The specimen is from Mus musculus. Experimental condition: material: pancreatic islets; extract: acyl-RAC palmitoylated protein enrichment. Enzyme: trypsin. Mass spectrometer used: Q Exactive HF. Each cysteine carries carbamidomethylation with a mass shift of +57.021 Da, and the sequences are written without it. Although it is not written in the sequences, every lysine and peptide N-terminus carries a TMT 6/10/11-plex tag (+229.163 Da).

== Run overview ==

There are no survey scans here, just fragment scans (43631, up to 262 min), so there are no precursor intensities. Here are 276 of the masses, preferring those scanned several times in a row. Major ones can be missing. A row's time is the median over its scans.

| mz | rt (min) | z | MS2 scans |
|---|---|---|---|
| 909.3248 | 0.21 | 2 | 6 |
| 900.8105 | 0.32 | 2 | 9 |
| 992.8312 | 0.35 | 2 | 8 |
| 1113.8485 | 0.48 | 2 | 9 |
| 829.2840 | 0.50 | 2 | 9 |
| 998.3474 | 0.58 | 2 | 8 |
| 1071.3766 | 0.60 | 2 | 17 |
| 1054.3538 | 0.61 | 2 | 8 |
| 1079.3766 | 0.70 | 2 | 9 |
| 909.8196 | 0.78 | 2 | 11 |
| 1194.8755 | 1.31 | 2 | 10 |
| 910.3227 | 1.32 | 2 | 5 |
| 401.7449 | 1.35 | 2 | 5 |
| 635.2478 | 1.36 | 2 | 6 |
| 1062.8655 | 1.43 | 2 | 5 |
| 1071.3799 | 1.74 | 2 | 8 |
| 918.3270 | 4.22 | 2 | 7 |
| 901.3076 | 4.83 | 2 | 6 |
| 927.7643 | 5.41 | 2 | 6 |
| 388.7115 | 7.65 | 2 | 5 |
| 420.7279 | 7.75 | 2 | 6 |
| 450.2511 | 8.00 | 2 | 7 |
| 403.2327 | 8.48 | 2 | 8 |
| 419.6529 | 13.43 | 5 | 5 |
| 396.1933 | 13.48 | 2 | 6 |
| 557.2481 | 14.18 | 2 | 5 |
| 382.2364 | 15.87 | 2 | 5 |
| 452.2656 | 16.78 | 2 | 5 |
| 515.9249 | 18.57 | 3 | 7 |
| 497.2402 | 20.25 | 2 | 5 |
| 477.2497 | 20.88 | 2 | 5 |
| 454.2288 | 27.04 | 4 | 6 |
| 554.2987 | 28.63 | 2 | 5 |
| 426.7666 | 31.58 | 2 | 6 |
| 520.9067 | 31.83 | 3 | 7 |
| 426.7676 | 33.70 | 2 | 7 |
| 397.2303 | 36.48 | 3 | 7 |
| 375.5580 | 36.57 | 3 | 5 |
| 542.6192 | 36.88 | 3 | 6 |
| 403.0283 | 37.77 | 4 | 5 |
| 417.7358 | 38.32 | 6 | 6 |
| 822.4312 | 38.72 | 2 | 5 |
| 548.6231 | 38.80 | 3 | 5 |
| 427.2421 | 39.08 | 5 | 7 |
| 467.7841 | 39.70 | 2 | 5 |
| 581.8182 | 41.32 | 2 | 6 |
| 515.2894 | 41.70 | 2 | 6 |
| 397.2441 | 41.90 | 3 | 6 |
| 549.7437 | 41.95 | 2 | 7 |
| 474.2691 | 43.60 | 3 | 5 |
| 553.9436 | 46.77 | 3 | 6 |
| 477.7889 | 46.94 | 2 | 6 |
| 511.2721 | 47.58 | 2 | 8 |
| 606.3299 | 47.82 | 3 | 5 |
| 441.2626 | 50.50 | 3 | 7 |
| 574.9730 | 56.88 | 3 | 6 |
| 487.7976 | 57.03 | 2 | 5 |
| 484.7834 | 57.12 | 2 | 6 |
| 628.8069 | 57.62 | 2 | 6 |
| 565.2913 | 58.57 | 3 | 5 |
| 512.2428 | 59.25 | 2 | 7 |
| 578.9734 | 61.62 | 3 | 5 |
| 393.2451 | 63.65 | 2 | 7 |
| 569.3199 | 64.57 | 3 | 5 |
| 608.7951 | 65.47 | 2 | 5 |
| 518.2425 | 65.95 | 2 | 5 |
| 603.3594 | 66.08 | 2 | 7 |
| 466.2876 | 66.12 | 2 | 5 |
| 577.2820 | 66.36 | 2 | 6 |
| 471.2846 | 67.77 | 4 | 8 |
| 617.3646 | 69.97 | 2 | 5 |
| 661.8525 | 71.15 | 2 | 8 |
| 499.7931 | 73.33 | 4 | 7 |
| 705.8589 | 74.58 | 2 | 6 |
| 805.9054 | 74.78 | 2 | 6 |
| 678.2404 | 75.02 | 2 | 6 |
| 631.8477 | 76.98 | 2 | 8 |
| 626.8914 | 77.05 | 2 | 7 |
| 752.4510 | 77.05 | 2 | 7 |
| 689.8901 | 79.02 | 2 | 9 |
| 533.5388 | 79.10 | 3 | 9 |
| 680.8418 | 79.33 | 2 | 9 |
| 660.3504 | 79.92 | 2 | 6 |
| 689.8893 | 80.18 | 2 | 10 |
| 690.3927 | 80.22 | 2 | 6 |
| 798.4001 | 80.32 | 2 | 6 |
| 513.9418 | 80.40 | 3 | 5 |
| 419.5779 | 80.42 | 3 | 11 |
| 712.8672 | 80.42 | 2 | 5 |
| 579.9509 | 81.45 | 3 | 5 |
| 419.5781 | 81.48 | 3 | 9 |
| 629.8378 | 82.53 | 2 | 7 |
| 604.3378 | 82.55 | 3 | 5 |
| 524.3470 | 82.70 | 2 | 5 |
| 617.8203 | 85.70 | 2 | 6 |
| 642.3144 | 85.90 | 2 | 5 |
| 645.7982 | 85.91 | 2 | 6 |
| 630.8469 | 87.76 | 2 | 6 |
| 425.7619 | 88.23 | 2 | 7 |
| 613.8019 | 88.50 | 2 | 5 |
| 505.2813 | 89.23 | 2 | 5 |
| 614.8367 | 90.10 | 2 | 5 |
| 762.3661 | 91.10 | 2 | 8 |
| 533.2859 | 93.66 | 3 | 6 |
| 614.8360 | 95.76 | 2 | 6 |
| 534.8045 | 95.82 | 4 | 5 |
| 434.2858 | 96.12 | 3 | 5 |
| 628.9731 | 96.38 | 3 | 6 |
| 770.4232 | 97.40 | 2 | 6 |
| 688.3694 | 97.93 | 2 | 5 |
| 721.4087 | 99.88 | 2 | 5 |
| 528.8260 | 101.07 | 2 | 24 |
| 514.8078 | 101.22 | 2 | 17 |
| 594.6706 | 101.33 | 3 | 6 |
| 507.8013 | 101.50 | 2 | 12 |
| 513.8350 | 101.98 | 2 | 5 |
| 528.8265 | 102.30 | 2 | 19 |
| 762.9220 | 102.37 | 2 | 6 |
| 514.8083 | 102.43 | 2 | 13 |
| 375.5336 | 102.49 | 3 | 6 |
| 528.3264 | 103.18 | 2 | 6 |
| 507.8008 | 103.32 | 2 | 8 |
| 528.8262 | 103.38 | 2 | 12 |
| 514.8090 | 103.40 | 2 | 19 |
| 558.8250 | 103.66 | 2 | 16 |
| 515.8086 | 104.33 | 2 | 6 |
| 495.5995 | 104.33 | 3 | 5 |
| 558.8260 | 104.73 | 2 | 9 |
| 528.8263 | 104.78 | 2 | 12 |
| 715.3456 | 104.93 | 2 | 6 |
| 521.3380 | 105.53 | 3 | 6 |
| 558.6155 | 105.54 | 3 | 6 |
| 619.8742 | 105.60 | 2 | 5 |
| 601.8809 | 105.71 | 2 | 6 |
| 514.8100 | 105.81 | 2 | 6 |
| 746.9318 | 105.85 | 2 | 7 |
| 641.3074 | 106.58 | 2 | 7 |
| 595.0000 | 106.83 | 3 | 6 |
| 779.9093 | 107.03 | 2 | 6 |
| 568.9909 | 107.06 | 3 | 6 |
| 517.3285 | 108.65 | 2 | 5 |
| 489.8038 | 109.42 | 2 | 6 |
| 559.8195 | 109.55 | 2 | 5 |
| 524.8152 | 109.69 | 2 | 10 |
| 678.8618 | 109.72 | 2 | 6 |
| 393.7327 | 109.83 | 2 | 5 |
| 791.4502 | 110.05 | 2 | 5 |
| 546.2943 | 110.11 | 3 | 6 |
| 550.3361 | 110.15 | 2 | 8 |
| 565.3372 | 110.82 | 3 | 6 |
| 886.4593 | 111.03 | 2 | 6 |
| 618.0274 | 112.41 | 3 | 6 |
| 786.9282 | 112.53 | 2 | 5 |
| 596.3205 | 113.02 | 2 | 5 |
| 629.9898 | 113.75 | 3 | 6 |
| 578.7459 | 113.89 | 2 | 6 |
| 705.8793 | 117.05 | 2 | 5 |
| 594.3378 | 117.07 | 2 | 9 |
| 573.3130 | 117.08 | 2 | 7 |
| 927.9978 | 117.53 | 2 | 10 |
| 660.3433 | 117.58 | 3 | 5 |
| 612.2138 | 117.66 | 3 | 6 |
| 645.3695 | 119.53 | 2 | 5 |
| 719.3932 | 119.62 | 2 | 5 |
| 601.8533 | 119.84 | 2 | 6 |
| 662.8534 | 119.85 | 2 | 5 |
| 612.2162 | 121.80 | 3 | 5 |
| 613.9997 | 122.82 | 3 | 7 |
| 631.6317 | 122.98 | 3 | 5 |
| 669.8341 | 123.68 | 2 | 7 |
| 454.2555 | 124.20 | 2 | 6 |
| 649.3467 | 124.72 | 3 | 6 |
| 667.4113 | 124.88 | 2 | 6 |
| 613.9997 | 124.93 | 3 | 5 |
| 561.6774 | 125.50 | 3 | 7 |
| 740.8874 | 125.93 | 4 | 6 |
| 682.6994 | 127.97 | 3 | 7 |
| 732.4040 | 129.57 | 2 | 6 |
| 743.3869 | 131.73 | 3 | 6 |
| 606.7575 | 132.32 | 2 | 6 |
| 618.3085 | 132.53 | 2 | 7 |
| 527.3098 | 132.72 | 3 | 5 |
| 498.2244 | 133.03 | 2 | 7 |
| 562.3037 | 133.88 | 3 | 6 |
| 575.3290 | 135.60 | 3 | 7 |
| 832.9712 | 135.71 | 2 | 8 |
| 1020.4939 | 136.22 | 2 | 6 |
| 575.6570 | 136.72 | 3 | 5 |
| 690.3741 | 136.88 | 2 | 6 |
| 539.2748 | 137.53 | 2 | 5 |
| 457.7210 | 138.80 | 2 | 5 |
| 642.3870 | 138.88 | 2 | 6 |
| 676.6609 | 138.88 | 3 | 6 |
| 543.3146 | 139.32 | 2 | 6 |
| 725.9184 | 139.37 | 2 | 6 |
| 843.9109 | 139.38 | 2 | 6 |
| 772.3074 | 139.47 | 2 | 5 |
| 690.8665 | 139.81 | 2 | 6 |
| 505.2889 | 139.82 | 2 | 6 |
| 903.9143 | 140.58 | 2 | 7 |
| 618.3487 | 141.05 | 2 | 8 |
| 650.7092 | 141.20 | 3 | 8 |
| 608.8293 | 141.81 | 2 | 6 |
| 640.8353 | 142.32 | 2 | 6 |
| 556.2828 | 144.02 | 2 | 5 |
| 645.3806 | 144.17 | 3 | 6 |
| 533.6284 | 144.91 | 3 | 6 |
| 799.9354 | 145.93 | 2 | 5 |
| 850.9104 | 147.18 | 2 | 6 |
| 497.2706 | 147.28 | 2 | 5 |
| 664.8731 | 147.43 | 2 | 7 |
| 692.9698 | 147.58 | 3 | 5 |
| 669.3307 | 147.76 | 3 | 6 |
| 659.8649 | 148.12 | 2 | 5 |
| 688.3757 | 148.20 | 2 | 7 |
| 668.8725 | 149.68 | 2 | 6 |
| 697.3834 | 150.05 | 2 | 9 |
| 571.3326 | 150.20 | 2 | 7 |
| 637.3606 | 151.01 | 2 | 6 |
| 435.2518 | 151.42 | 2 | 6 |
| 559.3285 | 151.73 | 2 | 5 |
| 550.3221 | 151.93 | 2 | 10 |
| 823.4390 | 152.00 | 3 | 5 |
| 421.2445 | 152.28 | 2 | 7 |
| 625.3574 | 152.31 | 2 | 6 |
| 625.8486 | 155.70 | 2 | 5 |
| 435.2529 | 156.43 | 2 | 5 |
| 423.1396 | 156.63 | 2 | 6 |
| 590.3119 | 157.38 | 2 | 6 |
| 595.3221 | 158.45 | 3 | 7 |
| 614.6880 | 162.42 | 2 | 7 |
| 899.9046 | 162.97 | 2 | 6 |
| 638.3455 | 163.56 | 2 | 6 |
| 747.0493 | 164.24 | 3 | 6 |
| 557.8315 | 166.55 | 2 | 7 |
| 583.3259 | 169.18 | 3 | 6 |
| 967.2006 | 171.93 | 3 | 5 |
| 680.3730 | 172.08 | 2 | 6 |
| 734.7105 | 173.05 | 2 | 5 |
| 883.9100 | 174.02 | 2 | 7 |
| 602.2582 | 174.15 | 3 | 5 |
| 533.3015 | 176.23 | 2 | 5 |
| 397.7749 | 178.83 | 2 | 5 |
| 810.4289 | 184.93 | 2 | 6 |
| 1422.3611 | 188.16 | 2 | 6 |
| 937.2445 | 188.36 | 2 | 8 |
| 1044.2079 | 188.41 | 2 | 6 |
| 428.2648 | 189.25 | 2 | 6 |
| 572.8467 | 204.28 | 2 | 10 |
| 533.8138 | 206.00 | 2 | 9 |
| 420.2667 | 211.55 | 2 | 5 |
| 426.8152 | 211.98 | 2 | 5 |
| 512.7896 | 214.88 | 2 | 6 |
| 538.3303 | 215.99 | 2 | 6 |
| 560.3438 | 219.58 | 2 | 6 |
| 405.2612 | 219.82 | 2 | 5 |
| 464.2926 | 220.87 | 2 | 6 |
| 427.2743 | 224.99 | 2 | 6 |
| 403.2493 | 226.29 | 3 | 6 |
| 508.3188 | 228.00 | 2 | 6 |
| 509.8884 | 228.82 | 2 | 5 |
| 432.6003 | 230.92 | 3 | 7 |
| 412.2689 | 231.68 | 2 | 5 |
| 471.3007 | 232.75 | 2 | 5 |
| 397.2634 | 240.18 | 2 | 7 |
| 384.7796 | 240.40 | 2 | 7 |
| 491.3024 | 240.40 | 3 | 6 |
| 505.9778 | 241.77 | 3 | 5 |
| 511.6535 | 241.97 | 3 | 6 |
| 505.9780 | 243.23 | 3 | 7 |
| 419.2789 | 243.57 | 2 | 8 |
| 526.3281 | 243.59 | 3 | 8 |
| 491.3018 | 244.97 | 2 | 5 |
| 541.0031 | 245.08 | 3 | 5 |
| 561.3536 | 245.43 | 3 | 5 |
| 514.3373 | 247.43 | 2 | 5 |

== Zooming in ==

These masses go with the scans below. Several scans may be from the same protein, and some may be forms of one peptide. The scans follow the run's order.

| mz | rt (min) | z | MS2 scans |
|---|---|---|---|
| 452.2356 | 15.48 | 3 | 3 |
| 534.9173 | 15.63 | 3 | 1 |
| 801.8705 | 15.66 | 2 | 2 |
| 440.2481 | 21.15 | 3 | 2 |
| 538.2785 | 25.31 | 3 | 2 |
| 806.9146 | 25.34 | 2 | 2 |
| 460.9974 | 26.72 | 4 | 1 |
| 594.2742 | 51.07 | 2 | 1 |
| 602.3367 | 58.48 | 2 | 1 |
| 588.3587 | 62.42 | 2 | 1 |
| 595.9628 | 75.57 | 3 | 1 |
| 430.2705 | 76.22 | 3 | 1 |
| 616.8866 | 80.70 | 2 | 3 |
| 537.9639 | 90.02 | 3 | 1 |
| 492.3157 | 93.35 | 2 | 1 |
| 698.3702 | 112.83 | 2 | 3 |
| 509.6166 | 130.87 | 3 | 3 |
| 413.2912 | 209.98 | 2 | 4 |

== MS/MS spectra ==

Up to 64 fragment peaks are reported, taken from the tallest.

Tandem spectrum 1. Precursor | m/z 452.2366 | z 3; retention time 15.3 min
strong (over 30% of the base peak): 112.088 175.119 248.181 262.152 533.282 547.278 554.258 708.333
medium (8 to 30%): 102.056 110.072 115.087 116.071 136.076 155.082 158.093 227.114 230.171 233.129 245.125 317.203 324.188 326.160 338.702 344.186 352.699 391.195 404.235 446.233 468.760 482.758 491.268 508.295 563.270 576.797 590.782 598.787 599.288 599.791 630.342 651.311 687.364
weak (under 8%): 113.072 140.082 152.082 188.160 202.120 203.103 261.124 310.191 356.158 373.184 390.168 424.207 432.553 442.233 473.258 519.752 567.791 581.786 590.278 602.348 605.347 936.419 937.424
Proposed peptides:
  SSSRGPYESR (99%)
Peaks accounted for: {"Imm-E": 102.056, "Imm-R-17": 112.088, "Imm-Y": 136.076, "GP internal": 155.082, "y1-17": 158.093, "y1": 175.119, "cleaved tag": 230.171, "PY-28 internal": 233.129, "y2-17": 245.125, "PY internal": 261.124, "y2": 262.152, "b1": 317.203, "b4^2": 324.188, "y5^2": 326.160, "b5-17^2": 344.186, "b5^2": 352.699, "y3-18": 373.184, "PYE internal": 390.168, "y3": 391.195, "b2": 404.235, "y7-17^2": 424.207, "precursor-18^3": 446.233, "b3-18": 473.258, "b7^2": 482.758, "b3": 491.268, "y9^2": 519.752, "b8^2": 547.278, "y4": 554.258, "b9-18^2": 581.786, "b4-17": 630.342, "y5": 651.311, "b5-17": 687.364, "y6": 708.333}

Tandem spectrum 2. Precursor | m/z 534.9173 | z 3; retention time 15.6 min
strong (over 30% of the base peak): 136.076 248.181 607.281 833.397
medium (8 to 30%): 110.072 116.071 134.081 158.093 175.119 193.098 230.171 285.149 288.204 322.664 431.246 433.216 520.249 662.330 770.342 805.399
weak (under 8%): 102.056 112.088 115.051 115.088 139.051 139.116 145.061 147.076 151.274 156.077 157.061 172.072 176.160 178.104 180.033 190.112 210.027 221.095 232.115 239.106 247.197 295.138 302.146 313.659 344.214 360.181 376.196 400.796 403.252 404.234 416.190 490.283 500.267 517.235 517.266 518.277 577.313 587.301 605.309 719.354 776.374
Proposed peptides:
  GGSSSGGGGYSSGGGSR (99%)
Peaks accounted for: {"Imm-R-17": 112.088, "GG internal": 115.051, "Imm-Y": 136.076, "GS internal": 145.061, "y1-17": 158.093, "GGG internal": 172.072, "y1": 175.119, "cleaved tag": 230.171, "y7-18^2": 295.138, "y3-17": 302.146, "b2": 344.214, "y4": 376.196, "a3": 403.252, "y5-17": 416.190, "b3": 431.246, "y5": 433.216, "a4": 490.283, "b4-18": 500.267, "b4": 518.277, "y6": 520.249, "a5": 577.313, "b5-18": 587.301, "b5": 605.309, "y7": 607.281, "b6": 662.330, "b7": 719.354, "y8": 770.342, "b8": 776.374, "a9": 805.399, "b9": 833.397}

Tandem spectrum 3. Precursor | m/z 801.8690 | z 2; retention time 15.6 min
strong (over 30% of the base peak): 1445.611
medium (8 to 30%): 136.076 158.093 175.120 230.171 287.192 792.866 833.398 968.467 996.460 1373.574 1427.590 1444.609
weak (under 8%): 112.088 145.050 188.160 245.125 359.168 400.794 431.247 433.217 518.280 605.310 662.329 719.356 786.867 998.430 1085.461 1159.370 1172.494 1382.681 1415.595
The same neutral mass as scan 2, in a different charge state and at about the same time. The peaks in common include that scan's b3, b4, b5, b6, b7, b9, y1 and y5.
Proposed peptides:
  GGSSSGGGGYSSGGGSR (99%)
Peaks accounted for: {"Imm-R-17": 112.088, "Imm-Y": 136.076, "y1-17": 158.093, "y1": 175.120, "cleaved tag": 230.171, "y2-17": 245.125, "b1": 287.192, "y4-17": 359.168, "b3": 431.247, "y5": 433.217, "b4": 518.280, "b5": 605.310, "b6": 662.329, "b7": 719.356, "precursor-18^2": 792.866, "b9": 833.398, "a10": 968.467, "b10": 996.460, "y12": 998.430, "y13": 1085.461, "y14": 1172.494}

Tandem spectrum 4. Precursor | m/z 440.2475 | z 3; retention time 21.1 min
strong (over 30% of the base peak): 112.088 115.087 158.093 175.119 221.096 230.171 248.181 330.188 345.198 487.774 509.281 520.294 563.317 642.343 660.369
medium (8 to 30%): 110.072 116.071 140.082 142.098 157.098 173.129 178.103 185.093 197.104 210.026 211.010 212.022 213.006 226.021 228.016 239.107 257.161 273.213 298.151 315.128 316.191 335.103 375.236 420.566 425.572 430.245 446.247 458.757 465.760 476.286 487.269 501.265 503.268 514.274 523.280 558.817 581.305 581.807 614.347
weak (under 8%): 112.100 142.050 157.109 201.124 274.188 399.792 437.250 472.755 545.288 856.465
Proposed peptides:
  DTGRPSTTVR (99%)
Peaks accounted for: {"Imm-R-17": 112.088, "PS-28 internal": 157.098, "y1-18": 157.109, "y1-17": 158.093, "TV-28 internal": 173.129, "y1": 175.119, "PS internal": 185.093, "TV internal": 201.124, "cleaved tag": 230.171, "y2-17": 257.161, "y2": 274.188, "b4^2": 330.188, "b1": 345.198, "y3": 375.236, "y8^2": 437.250, "b2": 446.247, "b7^2": 472.755, "y4": 476.286, "y9^2": 487.774, "b3": 503.268, "b8-18^2": 514.274, "b8^2": 523.280, "y5": 563.317, "b4-17": 642.343, "y6": 660.369, "y8-17": 856.465}

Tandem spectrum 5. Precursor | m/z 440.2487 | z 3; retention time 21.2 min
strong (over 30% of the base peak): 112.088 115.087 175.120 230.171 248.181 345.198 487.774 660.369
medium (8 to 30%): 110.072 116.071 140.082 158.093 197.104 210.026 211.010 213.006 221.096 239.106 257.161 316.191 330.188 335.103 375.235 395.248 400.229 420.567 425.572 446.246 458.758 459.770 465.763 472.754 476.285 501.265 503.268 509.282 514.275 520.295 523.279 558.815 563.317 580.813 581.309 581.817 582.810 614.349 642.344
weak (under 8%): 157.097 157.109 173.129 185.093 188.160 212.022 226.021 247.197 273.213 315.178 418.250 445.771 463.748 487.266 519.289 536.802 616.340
The same precursor as scan 4 and at about the same time. Shared peaks include that scan's b7^2, b8^2, y1, y3, y4, y5, y6 and y9^2.
Proposed peptides:
  DTGRPSTTVR (99%)
Peaks accounted for: {"Imm-R-17": 112.088, "PS-28 internal": 157.097, "y1-18": 157.109, "y1-17": 158.093, "y1": 175.120, "PS internal": 185.093, "cleaved tag": 230.171, "y2-17": 257.161, "TGR internal": 315.178, "b4^2": 330.188, "b1": 345.198, "y3": 375.235, "y7-17^2": 400.229, "a2": 418.250, "b2": 446.246, "b7-18^2": 463.748, "b7^2": 472.754, "y4": 476.285, "y9^2": 487.774, "b3": 503.268, "b8-18^2": 514.275, "b8^2": 523.279, "y5": 563.317, "b4-17": 642.344, "y6": 660.369}

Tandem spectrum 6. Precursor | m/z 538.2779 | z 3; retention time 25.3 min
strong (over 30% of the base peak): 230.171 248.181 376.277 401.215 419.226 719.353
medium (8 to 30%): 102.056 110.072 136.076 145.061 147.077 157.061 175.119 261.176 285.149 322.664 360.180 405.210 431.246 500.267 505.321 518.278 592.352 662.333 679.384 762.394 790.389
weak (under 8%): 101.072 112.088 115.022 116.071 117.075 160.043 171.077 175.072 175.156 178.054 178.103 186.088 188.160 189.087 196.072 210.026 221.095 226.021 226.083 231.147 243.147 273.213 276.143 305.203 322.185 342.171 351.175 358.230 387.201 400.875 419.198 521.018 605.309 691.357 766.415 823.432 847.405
Proposed peptides:
  GGSSSGGAGSSSEK (99%)
Peaks accounted for: {"Imm-E": 102.056, "GGA internal": 186.088, "cleaved tag": 230.171, "y1": 376.277, "b3": 431.246, "b4-18": 500.267, "y2": 505.321, "b4": 518.278, "y3": 592.352, "b5": 605.309, "b6": 662.333, "y4": 679.384, "a7": 691.357, "b7": 719.353, "a8": 762.394, "y5": 766.415, "b8": 790.389, "y6": 823.432, "b9": 847.405}

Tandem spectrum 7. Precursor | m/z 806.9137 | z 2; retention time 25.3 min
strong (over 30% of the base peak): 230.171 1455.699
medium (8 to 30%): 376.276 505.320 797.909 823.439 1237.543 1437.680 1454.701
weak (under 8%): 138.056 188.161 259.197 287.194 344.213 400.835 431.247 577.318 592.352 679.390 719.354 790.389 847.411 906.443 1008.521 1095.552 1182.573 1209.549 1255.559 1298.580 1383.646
The same neutral mass as scan 6, in a different charge state and at about the same time. Recurring here: scan 6's b7, b8, b9, y1, y2, y3, y4 and y6.
Proposed peptides:
  GGSSSGGAGSSSEK (99%)
Peaks accounted for: {"cleaved tag": 230.171, "a1": 259.197, "b1": 287.194, "b2": 344.213, "y1": 376.276, "b3": 431.247, "y2": 505.320, "y3": 592.352, "y4": 679.390, "b7": 719.354, "b8": 790.389, "precursor-18^2": 797.909, "y6": 823.439, "b9": 847.411, "y9": 1008.521, "y10": 1095.552, "y11": 1182.573, "b13": 1237.543}

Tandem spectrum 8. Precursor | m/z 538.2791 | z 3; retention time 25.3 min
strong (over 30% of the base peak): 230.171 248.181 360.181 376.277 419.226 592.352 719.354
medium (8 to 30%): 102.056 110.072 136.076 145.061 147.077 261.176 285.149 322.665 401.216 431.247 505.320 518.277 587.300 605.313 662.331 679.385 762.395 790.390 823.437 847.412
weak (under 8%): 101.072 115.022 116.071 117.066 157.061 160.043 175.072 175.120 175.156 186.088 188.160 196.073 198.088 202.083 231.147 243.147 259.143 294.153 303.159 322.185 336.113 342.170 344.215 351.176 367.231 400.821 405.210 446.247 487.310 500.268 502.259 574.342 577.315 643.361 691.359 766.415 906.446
The same neutral mass as scan 7, in a different charge state and at about the same time. Shared peaks include scan 7's b7, b8, b9, y1, y2, y3, y4 and y6.
Proposed peptides:
  GGSSSGGAGSSSEK (99%)
Peaks accounted for: {"Imm-E": 102.056, "GGA internal": 186.088, "SGG internal": 202.083, "cleaved tag": 230.171, "b2": 344.215, "y1": 376.277, "b3": 431.247, "y2-18": 487.310, "b4-18": 500.268, "y2": 505.320, "b4": 518.277, "y3-18": 574.342, "a5": 577.315, "b5-18": 587.300, "y3": 592.352, "b5": 605.313, "b6": 662.331, "y4": 679.385, "a7": 691.359, "b7": 719.354, "a8": 762.395, "y5": 766.415, "b8": 790.390, "y6": 823.437, "b9": 847.412}

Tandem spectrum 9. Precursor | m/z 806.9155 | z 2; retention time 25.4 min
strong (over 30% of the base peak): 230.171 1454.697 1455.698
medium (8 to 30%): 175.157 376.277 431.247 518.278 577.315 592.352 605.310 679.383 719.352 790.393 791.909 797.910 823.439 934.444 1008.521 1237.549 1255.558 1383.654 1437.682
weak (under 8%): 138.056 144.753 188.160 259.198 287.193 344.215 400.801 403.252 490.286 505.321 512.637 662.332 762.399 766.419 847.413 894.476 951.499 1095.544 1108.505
Same neutral mass as scan 8, at another charge and at about the same time. The peaks in common include scan 8's b8, b9, y1, y2, y3, y4, y5 and y6.
Proposed peptides:
  GGSSSGGAGSSSEK (99%)
Peaks accounted for: {"cleaved tag": 230.171, "a1": 259.198, "b1": 287.193, "b2": 344.215, "y1": 376.277, "a3": 403.252, "b3": 431.247, "a4": 490.286, "y2": 505.321, "b4": 518.278, "a5": 577.315, "y3": 592.352, "b5": 605.310, "b6": 662.332, "y4": 679.383, "b7": 719.352, "a8": 762.399, "y5": 766.419, "b8": 790.393, "precursor-18^2": 797.910, "y6": 823.439, "b9": 847.413, "y7": 894.476, "b10": 934.444, "y8": 951.499, "y9": 1008.521, "y10": 1095.544, "b12": 1108.505, "b13": 1237.549}

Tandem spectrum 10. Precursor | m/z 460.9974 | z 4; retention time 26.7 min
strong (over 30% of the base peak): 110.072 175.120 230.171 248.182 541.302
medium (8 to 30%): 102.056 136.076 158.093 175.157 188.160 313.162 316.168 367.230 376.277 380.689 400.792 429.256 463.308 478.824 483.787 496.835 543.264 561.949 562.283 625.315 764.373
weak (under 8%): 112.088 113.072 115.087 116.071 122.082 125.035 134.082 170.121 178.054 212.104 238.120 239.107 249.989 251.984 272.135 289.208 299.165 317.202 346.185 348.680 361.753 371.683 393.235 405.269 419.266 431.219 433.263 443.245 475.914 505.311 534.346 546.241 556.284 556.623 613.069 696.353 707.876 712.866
Proposed peptides:
  YKSEDEANRDR (85%)
Peaks accounted for: {"Imm-E": 102.056, "Imm-R-17": 112.088, "Imm-Y": 136.076, "y1-17": 158.093, "y1": 175.120, "cleaved tag": 230.171, "y2-18": 272.135, "y5^2": 316.168, "y6-18^2": 371.683, "y6^2": 380.689, "b1": 393.235, "b3^2": 419.266, "b4^2": 483.787, "b5^2": 541.302, "y4-17": 543.264, "y9^2": 546.241, "b10^3": 556.284, "b10^3+i": 556.623}

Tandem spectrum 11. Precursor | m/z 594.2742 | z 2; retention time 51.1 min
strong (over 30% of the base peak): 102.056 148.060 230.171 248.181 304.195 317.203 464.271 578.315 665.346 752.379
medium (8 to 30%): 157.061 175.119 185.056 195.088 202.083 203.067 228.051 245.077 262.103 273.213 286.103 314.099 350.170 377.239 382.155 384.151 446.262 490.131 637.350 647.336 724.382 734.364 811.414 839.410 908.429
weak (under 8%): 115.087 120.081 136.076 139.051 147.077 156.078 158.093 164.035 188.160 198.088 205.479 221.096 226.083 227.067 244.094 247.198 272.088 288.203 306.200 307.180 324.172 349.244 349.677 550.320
Proposed peptides:
  FSNSSSSNE (99%)
Peaks accounted for: {"Imm-E": 102.056, "Imm-F": 120.081, "y1": 148.060, "cleaved tag": 230.171, "y2-18": 244.094, "y2-17": 245.077, "y2": 262.103, "a1": 349.244, "b1": 377.239, "b2-18": 446.262, "b2": 464.271, "a3": 550.320, "b3": 578.315, "a4": 637.350, "b4-18": 647.336, "b4": 665.346, "a5": 724.382, "b5-18": 734.364, "b5": 752.379, "a6": 811.414, "b6": 839.410, "b7-18": 908.429}

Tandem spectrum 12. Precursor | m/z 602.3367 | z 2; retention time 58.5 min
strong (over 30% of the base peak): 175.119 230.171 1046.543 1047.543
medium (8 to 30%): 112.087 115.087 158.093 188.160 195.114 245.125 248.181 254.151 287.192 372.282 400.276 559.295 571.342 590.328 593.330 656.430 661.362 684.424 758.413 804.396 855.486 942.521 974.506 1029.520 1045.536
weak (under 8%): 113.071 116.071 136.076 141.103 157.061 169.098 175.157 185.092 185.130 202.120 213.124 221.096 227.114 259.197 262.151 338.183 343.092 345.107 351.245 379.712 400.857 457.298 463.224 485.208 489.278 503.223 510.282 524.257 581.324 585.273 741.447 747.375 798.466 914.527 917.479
Proposed peptides:
  GIGGGIGGGSSR (99%)
Peaks accounted for: {"Imm-R-17": 112.087, "y1-17": 158.093, "y1": 175.119, "cleaved tag": 230.171, "y2-17": 245.125, "a1": 259.197, "y2": 262.151, "b1": 287.192, "a2": 372.282, "b2": 400.276, "b3": 457.298, "y5": 463.224, "y6-17": 503.223, "b5": 571.342, "precursor-18^2": 593.330, "a6": 656.430, "b6": 684.424, "b7": 741.447, "y9": 747.375, "b8": 798.466, "y10": 804.396, "b9": 855.486, "a10": 914.527, "y11": 917.479, "b10": 942.521}

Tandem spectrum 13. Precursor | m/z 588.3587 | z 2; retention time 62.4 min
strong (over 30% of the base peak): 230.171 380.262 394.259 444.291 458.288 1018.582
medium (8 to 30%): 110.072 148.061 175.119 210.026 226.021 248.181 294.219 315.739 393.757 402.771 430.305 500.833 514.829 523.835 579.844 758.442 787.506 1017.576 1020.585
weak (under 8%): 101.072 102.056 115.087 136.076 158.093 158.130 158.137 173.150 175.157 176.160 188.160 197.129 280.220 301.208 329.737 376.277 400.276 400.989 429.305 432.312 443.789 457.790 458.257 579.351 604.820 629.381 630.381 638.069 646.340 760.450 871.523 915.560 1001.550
Proposed peptides: unidentified

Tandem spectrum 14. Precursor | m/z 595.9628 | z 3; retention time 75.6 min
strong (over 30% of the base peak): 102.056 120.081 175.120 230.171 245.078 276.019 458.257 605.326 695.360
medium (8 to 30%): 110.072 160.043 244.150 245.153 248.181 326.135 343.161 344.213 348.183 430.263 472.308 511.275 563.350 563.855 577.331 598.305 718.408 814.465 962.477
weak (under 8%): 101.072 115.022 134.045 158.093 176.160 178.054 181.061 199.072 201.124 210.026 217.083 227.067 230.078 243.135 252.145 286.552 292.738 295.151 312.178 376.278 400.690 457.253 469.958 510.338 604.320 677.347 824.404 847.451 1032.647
Proposed peptides:
  NNFLEDEPSAQHR (99%)
Peaks accounted for: {"Imm-Q": 101.072, "Imm-E": 102.056, "Imm-H": 110.072, "Imm-F": 120.081, "y1-17": 158.093, "y1": 175.120, "ED-28 internal": 217.083, "ED-18 internal": 227.067, "cleaved tag": 230.171, "LE internal": 243.135, "ED internal": 245.078, "y2-17": 295.151, "y2": 312.178, "b1": 344.213, "y6^2": 348.183, "a2": 430.263, "b2": 458.257, "y4": 511.275, "a3": 577.331, "y5": 598.305, "b3": 605.326, "y6-18": 677.347, "y6": 695.360, "b4": 718.408, "y7": 824.404, "b5": 847.451, "b6": 962.477}

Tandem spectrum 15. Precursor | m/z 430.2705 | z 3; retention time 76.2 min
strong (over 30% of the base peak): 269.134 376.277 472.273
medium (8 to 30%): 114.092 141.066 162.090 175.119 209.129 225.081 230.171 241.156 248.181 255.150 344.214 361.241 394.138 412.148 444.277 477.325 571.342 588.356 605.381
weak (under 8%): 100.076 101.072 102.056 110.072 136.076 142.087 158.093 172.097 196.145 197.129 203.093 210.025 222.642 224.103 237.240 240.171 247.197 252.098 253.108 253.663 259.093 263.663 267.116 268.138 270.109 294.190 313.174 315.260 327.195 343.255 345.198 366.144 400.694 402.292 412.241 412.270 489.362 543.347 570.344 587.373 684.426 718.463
Proposed peptides:
  NQVLQTK (99%)
Peaks accounted for: {"Imm-Q": 101.072, "cleaved tag": 230.171, "y3-18^2": 294.190, "b1": 344.214, "y1": 376.277, "a2": 444.277, "b2": 472.273, "y2": 477.325, "a3": 543.347, "b3": 571.342, "y3-18": 587.373, "y3-17": 588.356, "y3": 605.381, "b4": 684.426, "y4": 718.463}

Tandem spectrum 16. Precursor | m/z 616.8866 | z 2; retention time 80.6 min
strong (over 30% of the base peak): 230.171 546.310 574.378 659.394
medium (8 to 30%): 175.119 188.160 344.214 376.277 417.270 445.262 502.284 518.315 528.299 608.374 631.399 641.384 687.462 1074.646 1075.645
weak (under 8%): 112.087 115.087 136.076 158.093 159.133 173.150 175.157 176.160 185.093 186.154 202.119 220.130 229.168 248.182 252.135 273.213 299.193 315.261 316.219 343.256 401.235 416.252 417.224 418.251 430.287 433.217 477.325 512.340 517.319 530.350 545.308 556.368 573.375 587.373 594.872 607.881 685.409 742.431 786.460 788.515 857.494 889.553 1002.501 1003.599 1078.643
Proposed peptides:
  NTTIPTK (99%)
Peaks accounted for: {"cleaved tag": 230.171, "a1": 316.219, "b1": 344.214, "y1": 376.277, "a2": 417.270, "b2": 445.262, "y2": 477.325, "a3": 518.315, "b3-18": 528.299, "b3": 546.310, "y3-18": 556.368, "y3": 574.378, "precursor-18^2": 607.881, "precursor-17^2": 608.374, "a4": 631.399, "b4-18": 641.384, "b4": 659.394, "y4": 687.462, "y5": 788.515, "b6": 857.494, "y6": 889.553}

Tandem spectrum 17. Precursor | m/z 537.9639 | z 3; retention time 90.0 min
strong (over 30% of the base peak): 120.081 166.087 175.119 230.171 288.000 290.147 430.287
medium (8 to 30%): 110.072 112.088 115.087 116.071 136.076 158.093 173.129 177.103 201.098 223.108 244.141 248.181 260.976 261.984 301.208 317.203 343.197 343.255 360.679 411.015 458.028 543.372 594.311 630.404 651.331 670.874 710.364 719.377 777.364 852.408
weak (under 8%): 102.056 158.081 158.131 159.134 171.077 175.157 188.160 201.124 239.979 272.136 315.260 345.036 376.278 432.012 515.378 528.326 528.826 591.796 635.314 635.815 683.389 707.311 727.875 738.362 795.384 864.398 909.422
Proposed peptides:
  ISISTSGGSFRN(deam)R (99%)
Peaks accounted for: {"Imm-R-17": 112.088, "Imm-F": 120.081, "y1-17": 158.093, "y1": 175.119, "cleaved tag": 230.171, "y2-18": 272.136, "y2": 290.147, "a1": 315.260, "b1": 343.255, "y6-17^2": 360.679, "b2": 430.287, "a3": 515.378, "b3": 543.372, "y11^2": 591.796, "b4": 630.404, "y12^2": 635.314, "y12^2+i": 635.815, "b12^2": 719.377, "y7-17": 777.364, "y8-17": 864.398}

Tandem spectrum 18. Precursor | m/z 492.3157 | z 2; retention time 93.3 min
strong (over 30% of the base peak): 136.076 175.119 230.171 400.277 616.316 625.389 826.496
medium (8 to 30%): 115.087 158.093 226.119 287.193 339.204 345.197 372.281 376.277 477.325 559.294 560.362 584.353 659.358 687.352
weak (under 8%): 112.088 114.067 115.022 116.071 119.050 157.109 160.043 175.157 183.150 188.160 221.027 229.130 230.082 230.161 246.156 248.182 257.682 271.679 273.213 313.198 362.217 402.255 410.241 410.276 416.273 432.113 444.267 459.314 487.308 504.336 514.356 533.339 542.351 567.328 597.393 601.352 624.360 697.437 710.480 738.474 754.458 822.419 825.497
Proposed peptides:
  GLPQIAR (99%)
Peaks accounted for: {"Imm-R-17": 112.088, "y1-18": 157.109, "y1-17": 158.093, "y1": 175.119, "y2-17": 229.130, "cleaved tag": 230.171, "y2": 246.156, "b1": 287.193, "LPQ internal": 339.204, "a2": 372.281, "b2": 400.277, "PQIA internal": 410.241, "y5-17": 567.328, "y5": 584.353, "a4": 597.393, "b4": 625.389, "y6": 697.437, "a5": 710.480, "b5": 738.474}

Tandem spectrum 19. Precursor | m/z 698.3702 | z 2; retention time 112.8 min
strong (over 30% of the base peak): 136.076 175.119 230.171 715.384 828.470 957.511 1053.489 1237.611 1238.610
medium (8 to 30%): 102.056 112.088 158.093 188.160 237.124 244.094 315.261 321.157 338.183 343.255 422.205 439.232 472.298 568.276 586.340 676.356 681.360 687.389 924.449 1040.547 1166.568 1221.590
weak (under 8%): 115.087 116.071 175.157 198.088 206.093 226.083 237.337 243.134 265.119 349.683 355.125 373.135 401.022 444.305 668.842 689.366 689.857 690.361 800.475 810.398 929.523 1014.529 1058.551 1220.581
Proposed peptides:
  IENEIYTER (35%)
  IENIEYTER (35%)
These differ by one swap of neighbours.
Fragments explained for the leading candidate: {"Imm-E": 102.056, "Imm-R-17": 112.088, "Imm-Y": 136.076, "y1-17": 158.093, "y1": 175.119, "EN-18 internal": 226.083, "cleaved tag": 230.171, "YT-28 internal": 237.124, "EI internal": 243.134, "EN internal": 244.094, "YT internal": 265.119, "a1": 315.261, "b1": 343.255, "ENE-18 internal": 355.125, "ENE internal": 373.135, "a2": 444.305, "b2": 472.298, "y4": 568.276, "b3": 586.340, "y5": 681.360, "a4": 687.389, "precursor-18^2": 689.366, "precursor-17^2": 689.857, "precursor-17^2+i": 690.361, "b4": 715.384, "a5": 800.475, "y6": 810.398, "b5": 828.470, "y7": 924.449, "y8": 1053.489}

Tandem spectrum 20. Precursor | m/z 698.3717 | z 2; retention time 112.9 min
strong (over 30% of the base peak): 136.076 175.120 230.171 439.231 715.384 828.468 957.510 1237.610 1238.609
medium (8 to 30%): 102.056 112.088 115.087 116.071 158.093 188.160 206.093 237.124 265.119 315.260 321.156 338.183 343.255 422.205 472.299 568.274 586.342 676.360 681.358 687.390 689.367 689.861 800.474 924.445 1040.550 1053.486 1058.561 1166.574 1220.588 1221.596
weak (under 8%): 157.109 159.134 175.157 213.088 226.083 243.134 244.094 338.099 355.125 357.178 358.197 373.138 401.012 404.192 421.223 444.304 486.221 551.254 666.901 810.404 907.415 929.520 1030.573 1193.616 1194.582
Proposed peptides:
  IENEIYTER (65%)
  IENIEYTER (10%)
These differ by one swap of neighbours.
Fragments explained for the leading candidate: {"Imm-E": 102.056, "Imm-R-17": 112.088, "Imm-Y": 136.076, "y1-18": 157.109, "y1-17": 158.093, "y1": 175.120, "EN-18 internal": 226.083, "cleaved tag": 230.171, "YT-28 internal": 237.124, "EI internal": 243.134, "EN internal": 244.094, "YT internal": 265.119, "a1": 315.260, "b1": 343.255, "ENE-18 internal": 355.125, "NEI internal": 357.178, "ENE internal": 373.138, "a2": 444.304, "b2": 472.299, "ENEI internal": 486.221, "y4": 568.274, "b3": 586.342, "y5": 681.358, "a4": 687.390, "precursor-18^2": 689.367, "precursor-17^2": 689.861, "b4": 715.384, "a5": 800.474, "y6": 810.404, "b5": 828.468, "y7-17": 907.415, "y7": 924.445, "y8": 1053.486}

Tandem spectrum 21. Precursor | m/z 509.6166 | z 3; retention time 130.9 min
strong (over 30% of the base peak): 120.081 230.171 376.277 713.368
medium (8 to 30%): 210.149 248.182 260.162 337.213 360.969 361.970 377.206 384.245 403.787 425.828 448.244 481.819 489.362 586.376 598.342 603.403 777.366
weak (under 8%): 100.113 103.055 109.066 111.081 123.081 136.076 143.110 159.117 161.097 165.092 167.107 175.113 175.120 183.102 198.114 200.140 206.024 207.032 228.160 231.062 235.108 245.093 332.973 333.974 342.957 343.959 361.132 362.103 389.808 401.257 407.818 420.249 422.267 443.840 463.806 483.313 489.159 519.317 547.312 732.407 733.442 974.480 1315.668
Proposed peptides:
  M(ox)AVDDFNLK (99%)
Peaks accounted for: {"Imm-F": 120.081, "cleaved tag": 230.171, "DD internal": 231.062, "y1": 376.277, "b1": 377.206, "b2-64": 384.245, "a2": 420.249, "b2": 448.244, "b3-64": 483.313, "y2": 489.362, "a3": 519.317, "b3": 547.312, "y3-17": 586.376, "b4-64": 598.342, "y3": 603.403, "b5-64": 713.368, "y4-17": 733.442, "b5": 777.366, "b7-64": 974.480}

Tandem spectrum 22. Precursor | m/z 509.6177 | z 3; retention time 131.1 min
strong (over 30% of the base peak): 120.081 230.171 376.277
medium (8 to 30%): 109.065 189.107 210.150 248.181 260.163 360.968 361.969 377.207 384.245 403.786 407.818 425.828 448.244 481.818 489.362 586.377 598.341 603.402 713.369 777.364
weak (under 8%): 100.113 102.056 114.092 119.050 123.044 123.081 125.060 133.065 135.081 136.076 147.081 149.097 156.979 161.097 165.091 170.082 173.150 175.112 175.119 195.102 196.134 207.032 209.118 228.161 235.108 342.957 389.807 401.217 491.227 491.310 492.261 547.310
The same precursor as scan 21 and at about the same time. The peaks in common include scan 21's b1, b2, b3, b5, y1, y2 and y3.
Proposed peptides:
  M(ox)AVDDFNLK (99%)
Peaks accounted for: {"Imm-F": 120.081, "cleaved tag": 230.171, "y1": 376.277, "b1": 377.207, "b2-64": 384.245, "b2": 448.244, "y2": 489.362, "b3": 547.310, "y3-17": 586.377, "b4-64": 598.341, "y3": 603.402, "b5-64": 713.369, "b5": 777.364}

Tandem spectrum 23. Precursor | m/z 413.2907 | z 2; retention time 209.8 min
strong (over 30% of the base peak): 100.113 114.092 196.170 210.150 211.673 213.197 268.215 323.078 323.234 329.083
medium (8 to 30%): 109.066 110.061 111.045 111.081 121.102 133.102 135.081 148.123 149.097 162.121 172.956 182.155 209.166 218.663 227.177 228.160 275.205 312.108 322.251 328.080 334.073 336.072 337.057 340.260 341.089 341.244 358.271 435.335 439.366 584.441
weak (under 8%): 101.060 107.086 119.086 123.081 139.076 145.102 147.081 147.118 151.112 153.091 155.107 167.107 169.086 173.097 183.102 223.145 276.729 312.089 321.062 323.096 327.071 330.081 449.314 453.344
Proposed peptides: unknown

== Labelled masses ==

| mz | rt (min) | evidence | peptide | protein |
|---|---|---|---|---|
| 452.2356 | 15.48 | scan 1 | SSSRGPYESR | - |
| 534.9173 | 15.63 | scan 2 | GGSSSGGGGYSSGGGSR | Krt2 (or a close relative), a contaminant |
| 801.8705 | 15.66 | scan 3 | GGSSSGGGGYSSGGGSR | Krt2 (or a close relative), a contaminant |
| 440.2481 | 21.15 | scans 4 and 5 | DTGRPSTTVR | - |
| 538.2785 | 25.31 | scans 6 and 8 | GGSSSGGAGSSSEK | Krt2 (or a close relative), a contaminant |
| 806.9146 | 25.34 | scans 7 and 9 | GGSSSGGAGSSSEK | Krt2 (or a close relative), a contaminant |
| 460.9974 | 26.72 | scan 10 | YKSEDEANRDR | Hspa2 |
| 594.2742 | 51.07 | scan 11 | FSNSSSSNE | - |
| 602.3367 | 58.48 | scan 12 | GIGGGIGGGSSR | - |
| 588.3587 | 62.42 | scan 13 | not assigned | - |
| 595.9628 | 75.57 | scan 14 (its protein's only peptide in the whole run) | NNFLEDEPSAQHR | Klk1 (rests on one peptide) |
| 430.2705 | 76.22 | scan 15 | NQVLQTK | - |
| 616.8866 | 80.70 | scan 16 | NTTIPTK | Hspa2 (or a close relative) |
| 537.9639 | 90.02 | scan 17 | ISISTSGGSFRN(deam)R | - |
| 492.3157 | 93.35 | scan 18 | GLPQIAR | - |
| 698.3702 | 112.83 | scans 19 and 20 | IENEIYTER (uncertain) | - |
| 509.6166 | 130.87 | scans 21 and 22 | M(ox)AVDDFNLK | - |
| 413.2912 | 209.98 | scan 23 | not assigned | - |

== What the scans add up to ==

- Scans 2, 3, 6, 7, 8 and 9: 2 peptides of Keratin, type II cytoskeletal 2 epidermal (Krt2, Q3TTY5), a common contaminant. These scans cover residues 659-689 of its 707 residues.
- Scans 10 and 16: 2 peptides of Heat shock-related 70 kDa protein 2 (Hspa2, P17156). These scans cover residues 420-426 and 528-538 of its 633 residues. 1 of the peptides could also come from a close relative.